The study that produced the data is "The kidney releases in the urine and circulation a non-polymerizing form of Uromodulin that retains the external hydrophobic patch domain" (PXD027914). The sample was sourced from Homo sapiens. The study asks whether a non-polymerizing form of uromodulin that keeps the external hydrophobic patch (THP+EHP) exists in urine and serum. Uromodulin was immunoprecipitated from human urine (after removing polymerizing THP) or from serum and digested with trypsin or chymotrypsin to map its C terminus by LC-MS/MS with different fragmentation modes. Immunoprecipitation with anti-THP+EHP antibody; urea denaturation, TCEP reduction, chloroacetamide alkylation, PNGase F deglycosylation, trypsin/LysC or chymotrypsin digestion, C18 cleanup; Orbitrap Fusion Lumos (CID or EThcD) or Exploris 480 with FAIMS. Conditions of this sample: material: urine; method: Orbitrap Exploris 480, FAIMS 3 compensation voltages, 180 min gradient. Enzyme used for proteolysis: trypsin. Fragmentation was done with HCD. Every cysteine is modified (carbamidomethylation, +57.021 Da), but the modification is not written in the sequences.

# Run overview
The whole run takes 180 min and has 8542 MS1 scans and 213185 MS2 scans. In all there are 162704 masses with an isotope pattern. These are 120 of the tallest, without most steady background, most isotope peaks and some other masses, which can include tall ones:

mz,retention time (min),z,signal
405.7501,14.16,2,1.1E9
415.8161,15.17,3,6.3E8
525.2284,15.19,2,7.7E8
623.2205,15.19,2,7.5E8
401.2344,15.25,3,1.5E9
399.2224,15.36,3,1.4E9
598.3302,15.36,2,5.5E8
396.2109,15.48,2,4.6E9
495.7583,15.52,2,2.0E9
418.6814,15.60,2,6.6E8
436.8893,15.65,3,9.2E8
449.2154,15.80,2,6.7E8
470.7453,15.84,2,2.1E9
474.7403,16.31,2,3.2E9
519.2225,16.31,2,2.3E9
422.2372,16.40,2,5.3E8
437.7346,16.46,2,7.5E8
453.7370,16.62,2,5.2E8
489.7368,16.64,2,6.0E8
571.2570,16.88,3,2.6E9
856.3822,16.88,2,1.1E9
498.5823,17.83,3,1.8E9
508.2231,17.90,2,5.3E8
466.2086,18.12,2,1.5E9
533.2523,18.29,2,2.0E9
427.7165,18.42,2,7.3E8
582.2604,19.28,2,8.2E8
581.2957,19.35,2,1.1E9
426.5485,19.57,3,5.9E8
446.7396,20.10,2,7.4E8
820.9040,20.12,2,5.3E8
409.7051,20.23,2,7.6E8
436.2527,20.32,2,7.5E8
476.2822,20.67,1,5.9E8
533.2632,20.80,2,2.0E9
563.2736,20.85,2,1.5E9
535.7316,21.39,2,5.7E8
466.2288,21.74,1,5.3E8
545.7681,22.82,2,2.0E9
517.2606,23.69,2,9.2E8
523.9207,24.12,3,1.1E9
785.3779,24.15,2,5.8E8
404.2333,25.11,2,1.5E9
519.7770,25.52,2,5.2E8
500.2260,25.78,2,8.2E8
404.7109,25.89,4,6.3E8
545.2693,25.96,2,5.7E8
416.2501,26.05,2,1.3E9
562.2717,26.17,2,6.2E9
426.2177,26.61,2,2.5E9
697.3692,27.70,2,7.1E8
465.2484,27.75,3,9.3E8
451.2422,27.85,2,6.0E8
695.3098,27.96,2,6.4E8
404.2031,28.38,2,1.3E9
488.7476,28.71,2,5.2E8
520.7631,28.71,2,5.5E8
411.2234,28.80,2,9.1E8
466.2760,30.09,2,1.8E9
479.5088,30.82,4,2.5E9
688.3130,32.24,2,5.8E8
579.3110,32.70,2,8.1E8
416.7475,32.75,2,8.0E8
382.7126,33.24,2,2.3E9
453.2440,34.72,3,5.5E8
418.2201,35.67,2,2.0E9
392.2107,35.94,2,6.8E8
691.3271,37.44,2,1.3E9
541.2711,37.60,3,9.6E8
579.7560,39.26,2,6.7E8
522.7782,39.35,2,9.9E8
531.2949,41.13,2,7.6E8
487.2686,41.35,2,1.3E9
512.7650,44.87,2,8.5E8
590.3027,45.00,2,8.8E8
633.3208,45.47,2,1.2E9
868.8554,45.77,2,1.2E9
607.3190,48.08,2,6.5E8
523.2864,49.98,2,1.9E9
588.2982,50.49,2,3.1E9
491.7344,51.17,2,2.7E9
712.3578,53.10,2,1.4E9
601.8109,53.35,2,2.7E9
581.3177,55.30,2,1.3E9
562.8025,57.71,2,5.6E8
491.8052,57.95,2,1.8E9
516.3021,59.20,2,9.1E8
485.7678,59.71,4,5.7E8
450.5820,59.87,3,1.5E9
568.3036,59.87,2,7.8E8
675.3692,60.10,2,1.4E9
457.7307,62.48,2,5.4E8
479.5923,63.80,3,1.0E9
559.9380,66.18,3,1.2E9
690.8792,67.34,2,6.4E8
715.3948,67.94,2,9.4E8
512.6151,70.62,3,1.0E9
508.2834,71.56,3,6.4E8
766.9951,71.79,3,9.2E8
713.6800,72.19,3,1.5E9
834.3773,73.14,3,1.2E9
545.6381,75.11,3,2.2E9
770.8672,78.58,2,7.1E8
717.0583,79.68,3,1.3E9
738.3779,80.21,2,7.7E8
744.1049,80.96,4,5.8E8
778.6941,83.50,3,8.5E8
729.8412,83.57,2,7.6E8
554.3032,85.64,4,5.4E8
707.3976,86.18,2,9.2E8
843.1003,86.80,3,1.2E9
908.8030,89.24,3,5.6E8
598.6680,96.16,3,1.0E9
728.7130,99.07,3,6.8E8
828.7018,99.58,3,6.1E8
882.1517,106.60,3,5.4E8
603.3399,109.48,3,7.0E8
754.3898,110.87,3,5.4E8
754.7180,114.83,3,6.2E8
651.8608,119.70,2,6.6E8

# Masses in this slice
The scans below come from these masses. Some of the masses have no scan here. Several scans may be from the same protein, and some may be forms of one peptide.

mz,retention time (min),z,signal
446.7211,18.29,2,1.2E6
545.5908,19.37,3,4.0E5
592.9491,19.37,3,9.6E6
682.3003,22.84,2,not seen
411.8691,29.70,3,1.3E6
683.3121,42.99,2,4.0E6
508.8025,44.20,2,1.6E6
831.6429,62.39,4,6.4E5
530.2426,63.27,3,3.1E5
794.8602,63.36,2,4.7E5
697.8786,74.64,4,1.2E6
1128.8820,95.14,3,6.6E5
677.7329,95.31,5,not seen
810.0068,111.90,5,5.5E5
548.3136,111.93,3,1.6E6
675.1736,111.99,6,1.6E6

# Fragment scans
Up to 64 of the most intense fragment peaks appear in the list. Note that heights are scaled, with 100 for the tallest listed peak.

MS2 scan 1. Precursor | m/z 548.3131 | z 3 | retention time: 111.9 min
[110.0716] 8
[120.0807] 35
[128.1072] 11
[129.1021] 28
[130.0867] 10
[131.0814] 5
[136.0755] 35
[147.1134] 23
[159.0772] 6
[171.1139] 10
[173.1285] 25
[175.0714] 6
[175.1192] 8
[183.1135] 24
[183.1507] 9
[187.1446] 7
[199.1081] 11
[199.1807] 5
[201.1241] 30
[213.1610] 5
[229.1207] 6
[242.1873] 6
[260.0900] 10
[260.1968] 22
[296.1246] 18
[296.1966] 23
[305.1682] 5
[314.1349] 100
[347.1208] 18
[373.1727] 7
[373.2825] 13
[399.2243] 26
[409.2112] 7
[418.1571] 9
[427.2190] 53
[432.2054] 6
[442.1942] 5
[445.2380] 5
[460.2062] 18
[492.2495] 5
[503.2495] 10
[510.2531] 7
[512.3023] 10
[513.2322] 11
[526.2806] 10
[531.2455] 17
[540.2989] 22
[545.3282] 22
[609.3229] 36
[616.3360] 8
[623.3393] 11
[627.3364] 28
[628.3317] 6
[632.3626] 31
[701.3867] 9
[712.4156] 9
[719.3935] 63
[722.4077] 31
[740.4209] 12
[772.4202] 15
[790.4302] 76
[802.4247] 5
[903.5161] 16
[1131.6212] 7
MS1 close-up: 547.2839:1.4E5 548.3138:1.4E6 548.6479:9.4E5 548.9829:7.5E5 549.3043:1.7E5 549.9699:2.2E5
Assignment: VTIPTDLIASSGDIIK (almost certain, 99%)
Peaks accounted for: y1-H2O 129.1021, y1-NH3 130.0867, int. AS-CO 131.0814, y1 147.1134, int. AS 159.0772, int. PT-CO 171.1139, a2 173.1285, int. SS 175.0714, b2-H2O 183.1135, y3++ 187.1446, int. PT 199.1081, b2 201.1241, int. DL 229.1207, y2-H2O 242.1873, int. SGD 260.0900, y2 260.1968, int. PTD-H2O 296.1246, b3-H2O 296.1966, int. PTD 314.1349, int. SSGD 347.1208, int. SGDI 373.1727, y3 373.2825, int. GDII 399.2243, int. IPTD 427.2190, b5 512.3023, y5 545.3282, b6-H2O 609.3229, b6 627.3364, y6 632.3626, y7-H2O 701.3867, y7 719.3935, b7-H2O 722.4077, b7 740.4209, y8 790.4302, y9 903.5161, y11 1131.6212

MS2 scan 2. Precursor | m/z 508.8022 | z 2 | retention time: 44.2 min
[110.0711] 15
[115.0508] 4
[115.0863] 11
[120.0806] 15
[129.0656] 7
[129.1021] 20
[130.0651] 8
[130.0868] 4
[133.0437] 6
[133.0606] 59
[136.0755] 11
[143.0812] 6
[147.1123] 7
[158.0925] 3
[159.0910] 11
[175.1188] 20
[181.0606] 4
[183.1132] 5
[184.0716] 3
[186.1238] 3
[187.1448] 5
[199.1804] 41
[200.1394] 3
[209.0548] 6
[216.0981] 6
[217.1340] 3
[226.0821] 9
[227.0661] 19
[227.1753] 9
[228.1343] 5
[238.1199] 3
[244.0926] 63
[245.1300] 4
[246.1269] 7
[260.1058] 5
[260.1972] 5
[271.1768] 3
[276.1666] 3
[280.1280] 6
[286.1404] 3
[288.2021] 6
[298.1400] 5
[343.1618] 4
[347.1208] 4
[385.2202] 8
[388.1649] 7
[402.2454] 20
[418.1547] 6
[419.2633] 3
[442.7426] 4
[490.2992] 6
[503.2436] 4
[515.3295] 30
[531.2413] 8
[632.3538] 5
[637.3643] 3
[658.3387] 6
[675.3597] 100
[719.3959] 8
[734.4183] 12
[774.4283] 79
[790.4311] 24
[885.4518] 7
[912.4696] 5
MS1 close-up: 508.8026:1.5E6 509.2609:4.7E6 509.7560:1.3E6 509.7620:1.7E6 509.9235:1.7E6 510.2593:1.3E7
Compared with scan 1, this peptide measures about 626.33 Da lighter. The peaks in common include that scan's y1, y2, y6, y7 and y8.
Assignment: LIASSGDIIK (more likely than not, 75%)
Peaks accounted for: y1-H2O 129.1021, y1-NH3 130.0868, y1 147.1123, a2 199.1804, b2 227.1753, y2 260.1972, y6 632.3538, y7 719.3959, y8 790.4311

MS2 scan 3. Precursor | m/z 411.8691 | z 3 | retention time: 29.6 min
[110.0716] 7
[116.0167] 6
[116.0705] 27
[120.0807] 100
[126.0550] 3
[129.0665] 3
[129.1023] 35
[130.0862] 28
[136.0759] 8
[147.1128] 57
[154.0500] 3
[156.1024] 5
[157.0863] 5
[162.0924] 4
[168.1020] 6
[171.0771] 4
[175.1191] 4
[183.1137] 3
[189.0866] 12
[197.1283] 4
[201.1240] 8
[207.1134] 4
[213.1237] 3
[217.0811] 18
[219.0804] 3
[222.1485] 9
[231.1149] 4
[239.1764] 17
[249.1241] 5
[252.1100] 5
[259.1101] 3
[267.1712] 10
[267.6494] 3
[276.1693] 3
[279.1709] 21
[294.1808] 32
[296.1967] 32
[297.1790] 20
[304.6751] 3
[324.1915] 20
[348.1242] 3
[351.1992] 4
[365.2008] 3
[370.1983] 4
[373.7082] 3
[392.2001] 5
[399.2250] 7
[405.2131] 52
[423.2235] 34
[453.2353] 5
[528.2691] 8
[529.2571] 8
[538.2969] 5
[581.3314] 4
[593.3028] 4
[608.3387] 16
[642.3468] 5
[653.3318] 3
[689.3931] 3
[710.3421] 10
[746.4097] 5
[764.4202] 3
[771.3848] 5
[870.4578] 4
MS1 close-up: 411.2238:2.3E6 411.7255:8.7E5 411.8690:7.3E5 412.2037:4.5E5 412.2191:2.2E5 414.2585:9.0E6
Assignment: FSEVELHNMK (almost certain, 99%)
Peaks accounted for: immonium H 110.0716, immonium F 120.0807, y1-H2O 129.1023, y1-NH3 130.0862, y1 147.1128, a2 207.1134, y3 392.2001, y4 529.2571, y5 642.3468, y6 771.3848, y7 870.4578

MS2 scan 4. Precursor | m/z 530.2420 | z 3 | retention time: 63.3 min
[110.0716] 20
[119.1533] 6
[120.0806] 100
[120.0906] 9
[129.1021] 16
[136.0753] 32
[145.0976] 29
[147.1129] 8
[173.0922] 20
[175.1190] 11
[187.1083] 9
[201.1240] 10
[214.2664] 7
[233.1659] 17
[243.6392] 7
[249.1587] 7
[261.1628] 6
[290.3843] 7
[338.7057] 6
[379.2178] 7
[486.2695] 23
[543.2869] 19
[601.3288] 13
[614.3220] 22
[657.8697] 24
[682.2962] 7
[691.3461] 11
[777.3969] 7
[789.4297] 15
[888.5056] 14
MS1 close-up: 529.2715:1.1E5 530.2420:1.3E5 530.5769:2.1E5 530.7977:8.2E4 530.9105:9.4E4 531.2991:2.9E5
Assignment: LFDM(ox)SAFM(ox)AGPGNAK (highly likely, 90%)
Peaks accounted for: immonium F 120.0806, y1-H2O 129.1021, y1 147.1129, y2-NH3 201.1240, a2 233.1659, y5++ 243.6392, b2 261.1628, y5 486.2695, y6 543.2869, y7 614.3220

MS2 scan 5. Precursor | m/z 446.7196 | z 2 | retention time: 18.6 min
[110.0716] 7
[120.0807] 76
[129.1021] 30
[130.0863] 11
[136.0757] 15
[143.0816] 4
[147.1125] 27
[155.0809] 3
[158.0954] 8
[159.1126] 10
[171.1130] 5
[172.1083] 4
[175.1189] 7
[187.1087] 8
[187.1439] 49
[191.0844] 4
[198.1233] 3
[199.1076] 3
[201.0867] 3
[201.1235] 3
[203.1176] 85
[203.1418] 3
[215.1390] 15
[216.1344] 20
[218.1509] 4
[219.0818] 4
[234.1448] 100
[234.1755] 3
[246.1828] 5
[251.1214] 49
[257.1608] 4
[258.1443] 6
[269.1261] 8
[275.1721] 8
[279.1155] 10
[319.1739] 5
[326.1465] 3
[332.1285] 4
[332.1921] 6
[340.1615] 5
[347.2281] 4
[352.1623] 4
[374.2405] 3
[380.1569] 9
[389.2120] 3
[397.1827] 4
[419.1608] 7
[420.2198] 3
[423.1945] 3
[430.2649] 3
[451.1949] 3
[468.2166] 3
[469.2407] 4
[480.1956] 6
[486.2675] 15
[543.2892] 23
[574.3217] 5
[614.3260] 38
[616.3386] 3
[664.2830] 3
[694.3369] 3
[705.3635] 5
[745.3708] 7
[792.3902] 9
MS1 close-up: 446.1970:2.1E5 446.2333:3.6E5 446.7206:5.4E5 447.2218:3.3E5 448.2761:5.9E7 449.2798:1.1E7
Relative to scan 4, this peptide measures about 696.28 Da lighter. Recurring here: scan 4's y1, y5, y6 and y7.
Assignment: FMAGPGNAK (almost certain, 99%)
Peaks accounted for: immonium F 120.0807, y1-H2O 129.1021, y1-NH3 130.0863, y1 147.1125, y2-NH3 201.1235, y2 218.1509, a2 251.1214, int. PGN 269.1261, b2 279.1155, int. GPGN 326.1465, y3 332.1921, int. PGNA 340.1615, y4 389.2120, y5-NH3 469.2407, y5 486.2675, y6 543.2892, y7 614.3260, y8 745.3708

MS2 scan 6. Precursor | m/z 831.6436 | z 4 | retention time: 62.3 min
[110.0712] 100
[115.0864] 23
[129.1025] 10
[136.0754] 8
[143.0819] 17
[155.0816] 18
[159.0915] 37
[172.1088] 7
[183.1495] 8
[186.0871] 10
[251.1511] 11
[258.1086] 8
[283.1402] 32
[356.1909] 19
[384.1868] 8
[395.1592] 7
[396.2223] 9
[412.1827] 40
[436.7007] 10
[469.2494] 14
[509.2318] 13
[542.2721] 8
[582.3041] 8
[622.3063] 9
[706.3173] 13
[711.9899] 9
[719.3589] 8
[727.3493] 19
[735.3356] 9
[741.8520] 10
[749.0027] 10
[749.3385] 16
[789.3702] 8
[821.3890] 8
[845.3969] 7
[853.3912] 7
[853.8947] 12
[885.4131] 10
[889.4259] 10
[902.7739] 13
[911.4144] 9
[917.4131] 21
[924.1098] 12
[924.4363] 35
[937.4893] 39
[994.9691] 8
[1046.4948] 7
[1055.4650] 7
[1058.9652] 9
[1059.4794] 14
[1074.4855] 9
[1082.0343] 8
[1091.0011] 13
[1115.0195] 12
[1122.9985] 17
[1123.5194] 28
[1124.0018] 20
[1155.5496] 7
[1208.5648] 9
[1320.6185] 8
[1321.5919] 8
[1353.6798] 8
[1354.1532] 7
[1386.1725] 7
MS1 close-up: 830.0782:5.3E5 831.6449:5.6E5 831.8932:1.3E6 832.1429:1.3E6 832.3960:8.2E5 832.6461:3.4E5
Assignment: AAPGQEPPEHM(ox)AELQRNEQEQPLGQWHLS (more likely than not, 75%) / AAP(ox)GQEPPEHMAELQRNEQEQPLGQWHLS (less likely, 15%)
The peaks do not settle the modification site.
Peaks accounted for (top candidate): immonium H 110.0712, a2 115.0864, b2 143.0819, immonium W 159.0915, int. PGQ 283.1402, y3 356.1909, int. QPLG 396.2223, int. PGQE 412.1827, y8++ 469.2494, int. PGQEP 509.2318, y4 542.2721, int. PLGQW 582.3041, int. PLGQWH 719.3589, y6 727.3493, b24+++ 885.4131, y23+++ 924.1098, y23+++ iso1 924.4363, y8 937.4893, y18++ 1082.0343, y19++ 1155.5496

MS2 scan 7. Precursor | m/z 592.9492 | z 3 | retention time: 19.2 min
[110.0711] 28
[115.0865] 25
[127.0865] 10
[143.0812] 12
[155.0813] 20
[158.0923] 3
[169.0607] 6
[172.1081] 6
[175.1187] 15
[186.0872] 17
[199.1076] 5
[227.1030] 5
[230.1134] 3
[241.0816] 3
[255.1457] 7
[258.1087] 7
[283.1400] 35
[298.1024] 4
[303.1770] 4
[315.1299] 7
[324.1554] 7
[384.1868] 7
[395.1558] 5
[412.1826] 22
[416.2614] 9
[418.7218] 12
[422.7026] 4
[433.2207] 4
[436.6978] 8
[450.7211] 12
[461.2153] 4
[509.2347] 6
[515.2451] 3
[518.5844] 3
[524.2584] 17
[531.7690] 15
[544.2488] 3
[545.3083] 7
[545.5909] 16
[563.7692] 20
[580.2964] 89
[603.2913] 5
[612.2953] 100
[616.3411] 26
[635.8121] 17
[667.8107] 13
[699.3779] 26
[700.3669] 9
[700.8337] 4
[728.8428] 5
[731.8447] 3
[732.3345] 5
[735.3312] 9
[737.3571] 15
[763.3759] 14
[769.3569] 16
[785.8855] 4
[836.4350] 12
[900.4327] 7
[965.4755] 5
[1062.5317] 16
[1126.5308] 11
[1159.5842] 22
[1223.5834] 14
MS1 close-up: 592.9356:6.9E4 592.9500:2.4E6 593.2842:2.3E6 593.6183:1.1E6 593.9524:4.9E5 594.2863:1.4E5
Assignment: AAPGQEPPEHM(ox)AELQR (almost certain, 99%)
Peaks accounted for: immonium H 110.0711, a2 115.0865, int. PG-CO 127.0865, b2 143.0812, int. PG 155.0813, y1-NH3 158.0923, y1 175.1187, int. GQ 186.0872, int. EP-CO 199.1076, int. EP 227.1030, int. QE-CO 230.1134, int. QE 258.1087, int. PGQ 283.1400, y2 303.1770, int. GQE 315.1299, int. EPP 324.1554, int. PGQE 412.1826, y3 416.2614, y7-CH4SO++ 418.7218, y7++ 450.7211, int. PPEH 461.2153, int. PGQEP 509.2347, y8++ 515.2451, y9-CH4SO++ 531.7690, y4 545.3083, y14+++ 545.5909, y9++ 563.7692, y10-CH4SO++ 580.2964, y10-H2O++ 603.2913, y10++ 612.2953, y5 616.3411, y11-H2O++ 667.8107, y6-CH4SO 699.3779, y12-H2O++ 731.8447, y12-NH3++ 732.3345, y13-CH4SO++ 737.3571, y6 763.3759, y13++ 769.3569, y7-CH4SO 836.4350, y7 900.4327, y8-CH4SO 965.4755, y9-CH4SO 1062.5317, y9 1126.5308, y10-CH4SO 1159.5842, y10 1223.5834

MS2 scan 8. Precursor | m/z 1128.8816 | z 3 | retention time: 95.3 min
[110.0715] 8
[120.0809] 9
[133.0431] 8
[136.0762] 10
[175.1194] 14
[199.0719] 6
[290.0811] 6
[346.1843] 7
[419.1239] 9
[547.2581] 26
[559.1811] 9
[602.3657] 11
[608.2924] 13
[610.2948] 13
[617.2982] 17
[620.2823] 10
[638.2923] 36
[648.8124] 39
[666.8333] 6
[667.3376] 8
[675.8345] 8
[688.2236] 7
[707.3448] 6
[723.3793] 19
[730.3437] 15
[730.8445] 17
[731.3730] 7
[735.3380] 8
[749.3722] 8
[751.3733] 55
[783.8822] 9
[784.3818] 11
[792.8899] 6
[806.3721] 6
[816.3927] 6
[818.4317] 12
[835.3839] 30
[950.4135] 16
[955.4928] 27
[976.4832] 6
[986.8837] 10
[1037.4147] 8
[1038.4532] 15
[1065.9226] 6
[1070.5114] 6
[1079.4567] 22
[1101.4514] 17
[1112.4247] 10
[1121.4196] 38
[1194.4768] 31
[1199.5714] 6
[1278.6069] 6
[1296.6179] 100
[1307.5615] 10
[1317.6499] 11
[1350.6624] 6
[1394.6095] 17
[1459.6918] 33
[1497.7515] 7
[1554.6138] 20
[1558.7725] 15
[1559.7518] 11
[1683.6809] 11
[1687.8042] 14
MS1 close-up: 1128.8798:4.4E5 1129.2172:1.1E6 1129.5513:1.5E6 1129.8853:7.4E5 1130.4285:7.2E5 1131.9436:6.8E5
Assignment: LGAN(deam)GSHIPQTSSVFSIEVYPEDHSELQSVR (highly likely, 90%)
Peaks accounted for: immonium H 110.0715, immonium F 120.0809, immonium Y 136.0762, y1 175.1194, y5 602.3657, a7 610.2948, b13-H2O++ 617.2982, b7-H2O 620.2823, b7 638.2923, y11++ 648.8124, b14-H2O++ 666.8333, b14-H2O++ iso1 667.3376, b14++ 675.8345, a8 723.3793, y12++ 730.3437, y12++ iso1 730.8445, b15++ 749.3722, b8 751.3733, b16-H2O++ 783.8822, b16-NH3++ 784.3818, b16++ 792.8899, y7 818.4317, y14-H2O++ 835.3839, y8 955.4928, b10 976.4832, y9 1070.5114, y10 1199.5714, y11-H2O 1278.6069, y11 1296.6179, y23++ 1317.6499, b14 1350.6624, y12 1459.6918, b15 1497.7515, y13 1558.7725, y14 1687.8042

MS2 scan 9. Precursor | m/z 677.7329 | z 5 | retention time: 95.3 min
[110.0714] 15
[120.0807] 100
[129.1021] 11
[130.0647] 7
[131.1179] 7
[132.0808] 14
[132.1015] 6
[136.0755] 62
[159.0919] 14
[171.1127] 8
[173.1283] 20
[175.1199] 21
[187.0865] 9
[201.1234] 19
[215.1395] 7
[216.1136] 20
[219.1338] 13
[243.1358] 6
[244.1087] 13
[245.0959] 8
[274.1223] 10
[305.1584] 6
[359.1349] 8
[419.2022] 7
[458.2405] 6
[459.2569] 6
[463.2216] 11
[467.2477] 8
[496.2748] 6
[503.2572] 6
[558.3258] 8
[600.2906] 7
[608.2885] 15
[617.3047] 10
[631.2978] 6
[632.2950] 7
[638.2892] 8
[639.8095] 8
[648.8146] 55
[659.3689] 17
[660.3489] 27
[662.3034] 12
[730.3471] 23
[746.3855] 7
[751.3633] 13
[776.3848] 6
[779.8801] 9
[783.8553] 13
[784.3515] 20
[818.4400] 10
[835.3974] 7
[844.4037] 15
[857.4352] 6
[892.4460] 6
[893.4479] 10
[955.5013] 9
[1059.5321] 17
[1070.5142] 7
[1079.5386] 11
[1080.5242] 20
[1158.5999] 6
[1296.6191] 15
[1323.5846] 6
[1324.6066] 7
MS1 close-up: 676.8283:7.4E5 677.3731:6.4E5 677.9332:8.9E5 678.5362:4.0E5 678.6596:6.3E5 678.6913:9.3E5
The same neutral mass as scan 8, at another charge and at about the same time. The peaks in common include scan 8's b7, y1, y7, y8, y9, y11, y11++ and y12++.
Assignment: LGAN(deam)GSHIPQTSSVFSIEVYPEDHSELQSVR (highly likely, 90%)
Peaks accounted for: immonium H 110.0714, immonium F 120.0807, immonium Y 136.0755, b2 171.1127, int. SI-CO 173.1283, y1 175.1199, int. SI 201.1234, int. IE-CO 215.1395, int. IE 243.1358, y10++ 600.2906, b13-H2O++ 617.3047, b7 638.2892, y11-H2O++ 639.8095, y11++ 648.8146, y12++ 730.3471, y13++ 779.8801, y7 818.4400, y14-H2O++ 835.3974, y14++ 844.4037, y8 955.5013, b11-H2O 1059.5321, y9 1070.5142, y11 1296.6191

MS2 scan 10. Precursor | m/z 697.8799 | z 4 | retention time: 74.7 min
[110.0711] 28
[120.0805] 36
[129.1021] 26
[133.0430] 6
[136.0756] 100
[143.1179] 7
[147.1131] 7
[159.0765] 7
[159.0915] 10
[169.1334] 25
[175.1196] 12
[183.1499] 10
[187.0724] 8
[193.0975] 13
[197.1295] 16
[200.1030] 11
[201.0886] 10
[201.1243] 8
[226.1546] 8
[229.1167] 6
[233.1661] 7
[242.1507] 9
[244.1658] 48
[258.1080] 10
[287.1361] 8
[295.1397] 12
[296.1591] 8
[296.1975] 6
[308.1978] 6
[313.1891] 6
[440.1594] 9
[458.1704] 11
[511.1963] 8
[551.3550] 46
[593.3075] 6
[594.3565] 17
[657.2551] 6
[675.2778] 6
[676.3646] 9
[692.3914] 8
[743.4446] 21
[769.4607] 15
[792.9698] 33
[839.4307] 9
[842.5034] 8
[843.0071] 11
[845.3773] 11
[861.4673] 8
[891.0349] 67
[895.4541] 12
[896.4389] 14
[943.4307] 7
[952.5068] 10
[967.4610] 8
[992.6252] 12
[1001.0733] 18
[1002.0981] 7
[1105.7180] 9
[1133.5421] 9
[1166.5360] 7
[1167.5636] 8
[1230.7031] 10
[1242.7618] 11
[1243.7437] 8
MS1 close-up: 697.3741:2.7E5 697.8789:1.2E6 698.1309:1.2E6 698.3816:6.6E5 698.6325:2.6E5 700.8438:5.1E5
Assignment: EGAMSAQLGYPVVGWHIANKKPPLPK (almost certain, 99%)
Peaks accounted for: immonium H 110.0711, y1-H2O 129.1021, immonium Y 136.0756, y1 147.1131, a2 159.0765, immonium W 159.0915, int. PV-CO 169.1334, b2 187.0724, int. PV 197.1295, int. AQ 200.1030, y2-H2O 226.1546, int. QL 242.1507, y2 244.1658, b3 258.1080, int. SAQ 287.1361, int. PVV 296.1975, int. PPL 308.1978, int. AQL 313.1891, b5-H2O 458.1704, y5 551.3550, y16+++ 594.3565, b7 675.2778, y13++ 743.4446, y14++ 792.9698, y15++ 842.5034, y15++ iso1 843.0071, b9 845.3773, y16++ 891.0349, y9 992.6252, y18++ 1001.0733, y10 1105.7180, y11 1242.7618

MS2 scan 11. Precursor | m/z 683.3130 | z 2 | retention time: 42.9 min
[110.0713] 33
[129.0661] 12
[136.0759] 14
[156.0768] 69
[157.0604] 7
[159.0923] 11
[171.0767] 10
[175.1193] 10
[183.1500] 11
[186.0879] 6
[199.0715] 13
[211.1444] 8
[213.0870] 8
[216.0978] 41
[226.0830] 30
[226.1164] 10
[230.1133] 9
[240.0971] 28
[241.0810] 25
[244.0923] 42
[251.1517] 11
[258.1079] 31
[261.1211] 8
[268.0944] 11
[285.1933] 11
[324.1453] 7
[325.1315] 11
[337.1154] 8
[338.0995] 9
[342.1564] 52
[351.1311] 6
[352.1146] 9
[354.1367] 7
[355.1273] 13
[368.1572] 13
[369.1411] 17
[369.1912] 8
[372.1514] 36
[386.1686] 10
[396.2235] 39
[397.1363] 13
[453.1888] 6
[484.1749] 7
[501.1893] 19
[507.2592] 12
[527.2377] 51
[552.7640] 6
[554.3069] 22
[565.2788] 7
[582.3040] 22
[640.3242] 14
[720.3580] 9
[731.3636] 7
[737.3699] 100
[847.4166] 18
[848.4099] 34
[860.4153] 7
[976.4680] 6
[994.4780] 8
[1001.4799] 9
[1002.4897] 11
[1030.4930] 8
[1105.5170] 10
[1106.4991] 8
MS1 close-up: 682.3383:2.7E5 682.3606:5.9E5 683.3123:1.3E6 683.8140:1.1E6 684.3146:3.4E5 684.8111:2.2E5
Assignment: NEQEQPLGQWH (almost certain, 99%)
Peaks accounted for: immonium H 110.0713, y1 156.0768, immonium W 159.0923, int. PL-CO 183.1500, int. GQ 186.0879, int. PL 211.1444, a2 216.0978, b2-H2O 226.0830, int. QP 226.1164, int. EQ-CO 230.1133, int. EQ-H2O 240.0971, b2 244.0923, int. EQ 258.1079, y2-H2O 324.1453, y2 342.1564, b3-H2O 354.1367, b3-NH3 355.1273, int. QEQ-H2O 368.1572, y6++ 369.1912, b3 372.1514, int. QEQ 386.1686, int. QPLG 396.2235, y3-NH3 453.1888, b4-NH3 484.1749, b4 501.1893, y4 527.2377, y9-H2O++ 552.7640, int. PLGQW 582.3040, y5 640.3242, y6-NH3 720.3580, y6 737.3699, y7-NH3 848.4099, y8-H2O 976.4680, y8 994.4780, y9-NH3 1105.5170

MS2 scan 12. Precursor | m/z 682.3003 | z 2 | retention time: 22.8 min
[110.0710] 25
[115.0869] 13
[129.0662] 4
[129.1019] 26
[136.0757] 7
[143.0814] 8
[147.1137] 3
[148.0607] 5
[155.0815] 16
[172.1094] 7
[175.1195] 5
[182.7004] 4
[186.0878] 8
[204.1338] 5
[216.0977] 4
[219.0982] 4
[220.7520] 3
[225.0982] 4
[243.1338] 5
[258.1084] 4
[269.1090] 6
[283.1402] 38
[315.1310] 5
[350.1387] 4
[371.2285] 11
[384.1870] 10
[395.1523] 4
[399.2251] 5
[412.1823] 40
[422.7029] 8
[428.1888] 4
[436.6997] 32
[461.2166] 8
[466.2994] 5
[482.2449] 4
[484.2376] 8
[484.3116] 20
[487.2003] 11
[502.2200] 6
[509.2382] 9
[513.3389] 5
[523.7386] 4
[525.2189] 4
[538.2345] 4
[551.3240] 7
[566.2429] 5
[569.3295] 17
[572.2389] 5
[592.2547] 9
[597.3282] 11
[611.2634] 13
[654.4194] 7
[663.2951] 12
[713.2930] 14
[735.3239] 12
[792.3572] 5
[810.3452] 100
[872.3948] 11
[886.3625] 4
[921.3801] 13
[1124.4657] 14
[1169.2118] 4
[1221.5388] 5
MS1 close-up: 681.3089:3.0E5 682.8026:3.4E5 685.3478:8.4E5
Compared with scan 7, this peptide measures about 413.24 Da lighter. Shared peaks include scan 7's b2. Moved by the same mass: that scan's y6 to 350.1387 (y3 here), y7 to 487.2003 (y4 here), y9 to 713.2930 (y6 here), y10 to 810.3452 (y7 here).
Assignment: AAPGQEPPEHMAE (almost certain, 99%)
Peaks accounted for: immonium H 110.0710, a2 115.0869, b2 143.0814, y1 148.0607, y2 219.0982, int. PGQ 283.1402, int. GQE 315.1310, y3 350.1387, int. PGQE 412.1823, int. PPEH 461.2166, y4 487.2003, int. PGQEP 509.2382, y9-H2O++ 525.2189, int. PEHMA 566.2429, int. PPEHM 592.2547, y11++ 611.2634, int. PPEHMA 663.2951, y6 713.2930, y7 810.3452, y8-H2O 921.3801, y10 1124.4657

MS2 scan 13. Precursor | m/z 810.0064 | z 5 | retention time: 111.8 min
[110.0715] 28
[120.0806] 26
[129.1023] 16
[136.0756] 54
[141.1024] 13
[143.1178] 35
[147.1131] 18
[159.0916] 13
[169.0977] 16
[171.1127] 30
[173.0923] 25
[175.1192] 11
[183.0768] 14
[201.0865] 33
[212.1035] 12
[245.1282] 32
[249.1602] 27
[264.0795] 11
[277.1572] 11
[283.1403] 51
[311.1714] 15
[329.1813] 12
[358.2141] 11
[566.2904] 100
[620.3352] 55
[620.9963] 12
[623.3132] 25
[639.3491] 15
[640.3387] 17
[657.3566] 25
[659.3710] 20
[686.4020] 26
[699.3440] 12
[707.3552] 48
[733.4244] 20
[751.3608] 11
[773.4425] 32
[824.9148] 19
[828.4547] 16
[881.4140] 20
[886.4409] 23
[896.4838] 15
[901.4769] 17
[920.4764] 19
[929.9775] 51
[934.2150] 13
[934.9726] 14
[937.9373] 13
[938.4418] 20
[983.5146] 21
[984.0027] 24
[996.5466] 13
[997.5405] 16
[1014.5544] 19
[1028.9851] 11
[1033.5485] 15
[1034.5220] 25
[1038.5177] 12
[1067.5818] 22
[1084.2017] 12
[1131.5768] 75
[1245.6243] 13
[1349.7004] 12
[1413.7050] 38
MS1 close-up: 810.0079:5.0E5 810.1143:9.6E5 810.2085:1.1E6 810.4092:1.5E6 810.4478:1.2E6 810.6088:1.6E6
Assignment: EALPSWLHWDSQSHTLEGLPLDTDKGVHYISVSATR (highly likely, 90%)
Peaks accounted for: immonium H 110.0715, immonium Y 136.0756, immonium W 159.0916, a2 173.0923, y1 175.1192, b2-H2O 183.0768, b2 201.0865, y7-H2O++ 358.2141, y6 620.3352, int. WLHW 623.3132, y12++ 659.3710, y7 733.4244, y15++ 824.9148, y8 896.4838, y17++ 929.9775, b18-H2O++ 1028.9851, y9 1033.5485
Looks chimeric with: AVASLNTPFIPANPNM(ox)SPLESIK (3+), giving y1 147.1131, b2 171.1127, b4 329.1813, b7 657.3566, y7 773.4425, b9 901.4769, y8 920.4764, y9 1034.5220, y10 1131.5768, y13 1413.7050

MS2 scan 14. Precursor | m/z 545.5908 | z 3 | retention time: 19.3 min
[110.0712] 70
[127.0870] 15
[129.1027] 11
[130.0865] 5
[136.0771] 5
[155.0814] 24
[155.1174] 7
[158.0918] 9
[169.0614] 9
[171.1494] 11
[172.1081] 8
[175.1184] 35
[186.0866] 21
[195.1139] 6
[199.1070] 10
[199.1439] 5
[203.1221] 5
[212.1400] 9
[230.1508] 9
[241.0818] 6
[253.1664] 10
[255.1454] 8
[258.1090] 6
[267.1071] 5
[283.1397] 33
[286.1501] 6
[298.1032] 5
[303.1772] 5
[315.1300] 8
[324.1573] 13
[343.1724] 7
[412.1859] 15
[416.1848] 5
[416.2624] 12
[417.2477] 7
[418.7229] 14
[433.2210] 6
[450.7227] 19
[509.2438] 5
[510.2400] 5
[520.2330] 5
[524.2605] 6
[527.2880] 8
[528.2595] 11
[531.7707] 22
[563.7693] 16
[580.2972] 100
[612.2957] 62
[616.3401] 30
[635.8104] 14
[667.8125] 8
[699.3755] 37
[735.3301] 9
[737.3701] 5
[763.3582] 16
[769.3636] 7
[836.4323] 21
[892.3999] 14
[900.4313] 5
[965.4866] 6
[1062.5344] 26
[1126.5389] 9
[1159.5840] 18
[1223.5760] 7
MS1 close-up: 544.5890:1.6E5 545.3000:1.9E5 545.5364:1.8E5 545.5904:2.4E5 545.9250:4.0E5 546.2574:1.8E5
Compared with scan 7, the neutral mass is about 142.08 Da lighter. The two peak together, so the shorter may have broken off the longer in the ion source. Recurring here: that scan's y5, y7, y7++, y9, y9++, y10, y10++ and y13++.
Assignment: PGQEPPEHM(ox)AELQR (almost certain, 99%)
Peaks accounted for: immonium H 110.0712, a2 127.0870, b2 155.0814, y1-NH3 158.0918, y1 175.1184, int. GQ 186.0866, int. PP 195.1139, a3 255.1454, int. QE 258.1090, int. EH 267.1071, b3 283.1397, y2-NH3 286.1501, y2 303.1772, int. GQE 315.1300, int. EPP 324.1573, b4 412.1859, y3 416.2624, y7-CH4SO++ 418.7229, y7++ 450.7227, b5 509.2438, prec-CH4SO+++ 524.2605, y4-H2O 527.2880, y9-CH4SO++ 531.7707, y9++ 563.7693, y10-CH4SO++ 580.2972, y10++ 612.2957, y5 616.3401, y11-H2O++ 667.8125, y6-CH4SO 699.3755, b7 735.3301, y13++ 769.3636, y7-CH4SO 836.4323, y7 900.4313, y9-CH4SO 1062.5344, y9 1126.5389, y10-CH4SO 1159.5840, y10 1223.5760

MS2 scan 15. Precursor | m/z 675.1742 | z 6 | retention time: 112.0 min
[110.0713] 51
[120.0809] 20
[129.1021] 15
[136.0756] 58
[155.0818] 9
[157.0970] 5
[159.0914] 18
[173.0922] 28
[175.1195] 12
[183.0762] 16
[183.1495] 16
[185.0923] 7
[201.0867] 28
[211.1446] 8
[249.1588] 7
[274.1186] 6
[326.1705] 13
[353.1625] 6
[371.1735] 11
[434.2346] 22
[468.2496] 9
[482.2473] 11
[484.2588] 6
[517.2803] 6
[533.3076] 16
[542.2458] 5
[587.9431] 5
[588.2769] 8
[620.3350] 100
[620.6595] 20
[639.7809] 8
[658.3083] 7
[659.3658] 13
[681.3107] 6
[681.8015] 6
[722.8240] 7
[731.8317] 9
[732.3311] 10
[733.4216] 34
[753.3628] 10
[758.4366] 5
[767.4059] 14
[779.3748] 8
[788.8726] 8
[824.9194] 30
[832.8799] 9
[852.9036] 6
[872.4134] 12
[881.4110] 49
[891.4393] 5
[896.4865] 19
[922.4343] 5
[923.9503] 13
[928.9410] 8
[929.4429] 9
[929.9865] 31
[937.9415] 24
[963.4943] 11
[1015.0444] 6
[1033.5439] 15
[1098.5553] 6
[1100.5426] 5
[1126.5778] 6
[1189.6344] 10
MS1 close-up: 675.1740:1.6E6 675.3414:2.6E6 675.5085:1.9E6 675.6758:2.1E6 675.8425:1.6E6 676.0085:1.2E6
The same neutral mass as scan 13, in a different charge state and at about the same time. Shared peaks include that scan's y1, y6, y7, y8, y9, y12++, y15++ and y17++.
Assignment: EALPSWLHWDSQSHTLEGLPLDTDKGVHYISVSATR (highly likely, 90%)
Peaks accounted for: immonium H 110.0713, int. GV-CO 129.1021, immonium Y 136.0756, int. GV 157.0970, immonium W 159.0914, a2 173.0922, y1 175.1195, b2-H2O 183.0762, int. LP-CO 183.1495, int. PS 185.0923, b2 201.0867, int. LP 211.1446, int. SW 274.1186, int. PLD 326.1705, int. PSW-H2O 353.1625, int. PSW 371.1735, y4 434.2346, int. LPSW 484.2588, y9++ 517.2803, y5 533.3076, int. PLDTD 542.2458, y6 620.3350, y12++ 659.3658, y7 733.4216, y14++ 767.4059, y15++ 824.9194, y8 896.4865, y17++ 929.9865, y19++ 1015.0444, y9 1033.5439, y11 1189.6344

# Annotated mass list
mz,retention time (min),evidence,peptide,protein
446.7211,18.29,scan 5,FMAGPGNAK,DAG1
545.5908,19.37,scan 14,PGQEPPEHM(ox)AELQR,QSOX1
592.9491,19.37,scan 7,AAPGQEPPEHM(ox)AELQR,QSOX1
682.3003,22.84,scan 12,AAPGQEPPEHMAE,QSOX1
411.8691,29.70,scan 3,FSEVELHNMK,DAG1
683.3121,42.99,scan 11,NEQEQPLGQWH,QSOX1
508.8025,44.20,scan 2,LIASSGDIIK (uncertain),"DAG1, if the peptide is right"
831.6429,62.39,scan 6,AAPGQEPPEHM(ox)AELQRNEQEQPLGQWHLS (site uncertain),QSOX1
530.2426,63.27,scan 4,LFDM(ox)SAFM(ox)AGPGNAK,DAG1
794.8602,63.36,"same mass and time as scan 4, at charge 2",LFDM(ox)SAFM(ox)AGPGNAK,DAG1
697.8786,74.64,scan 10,EGAMSAQLGYPVVGWHIANKKPPLPK,DAG1
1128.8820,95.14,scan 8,LGAN(deam)GSHIPQTSSVFSIEVYPEDHSELQSVR,DAG1
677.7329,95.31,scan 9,LGAN(deam)GSHIPQTSSVFSIEVYPEDHSELQSVR,DAG1
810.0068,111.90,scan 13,EALPSWLHWDSQSHTLEGLPLDTDKGVHYISVSATR,DAG1
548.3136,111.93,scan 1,VTIPTDLIASSGDIIK,DAG1
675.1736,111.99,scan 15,EALPSWLHWDSQSHTLEGLPLDTDKGVHYISVSATR,DAG1

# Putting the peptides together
- Scans 1, 3, 4, 5, 8, 9, 10, 13 and 15: 7 peptides of Dystroglycan 1 (DAG1, Q14118). These scans cover residues 80-95, 102-168, 217-226, 235-249 and 283-308 of its 895 residues. Scan 2 may belong here too.
- Scans 6, 7, 11, 12 and 14: 5 peptides of Sulfhydryl oxidase 1 (QSOX1, O00391). These scans cover residues 615-643 of its 747 residues.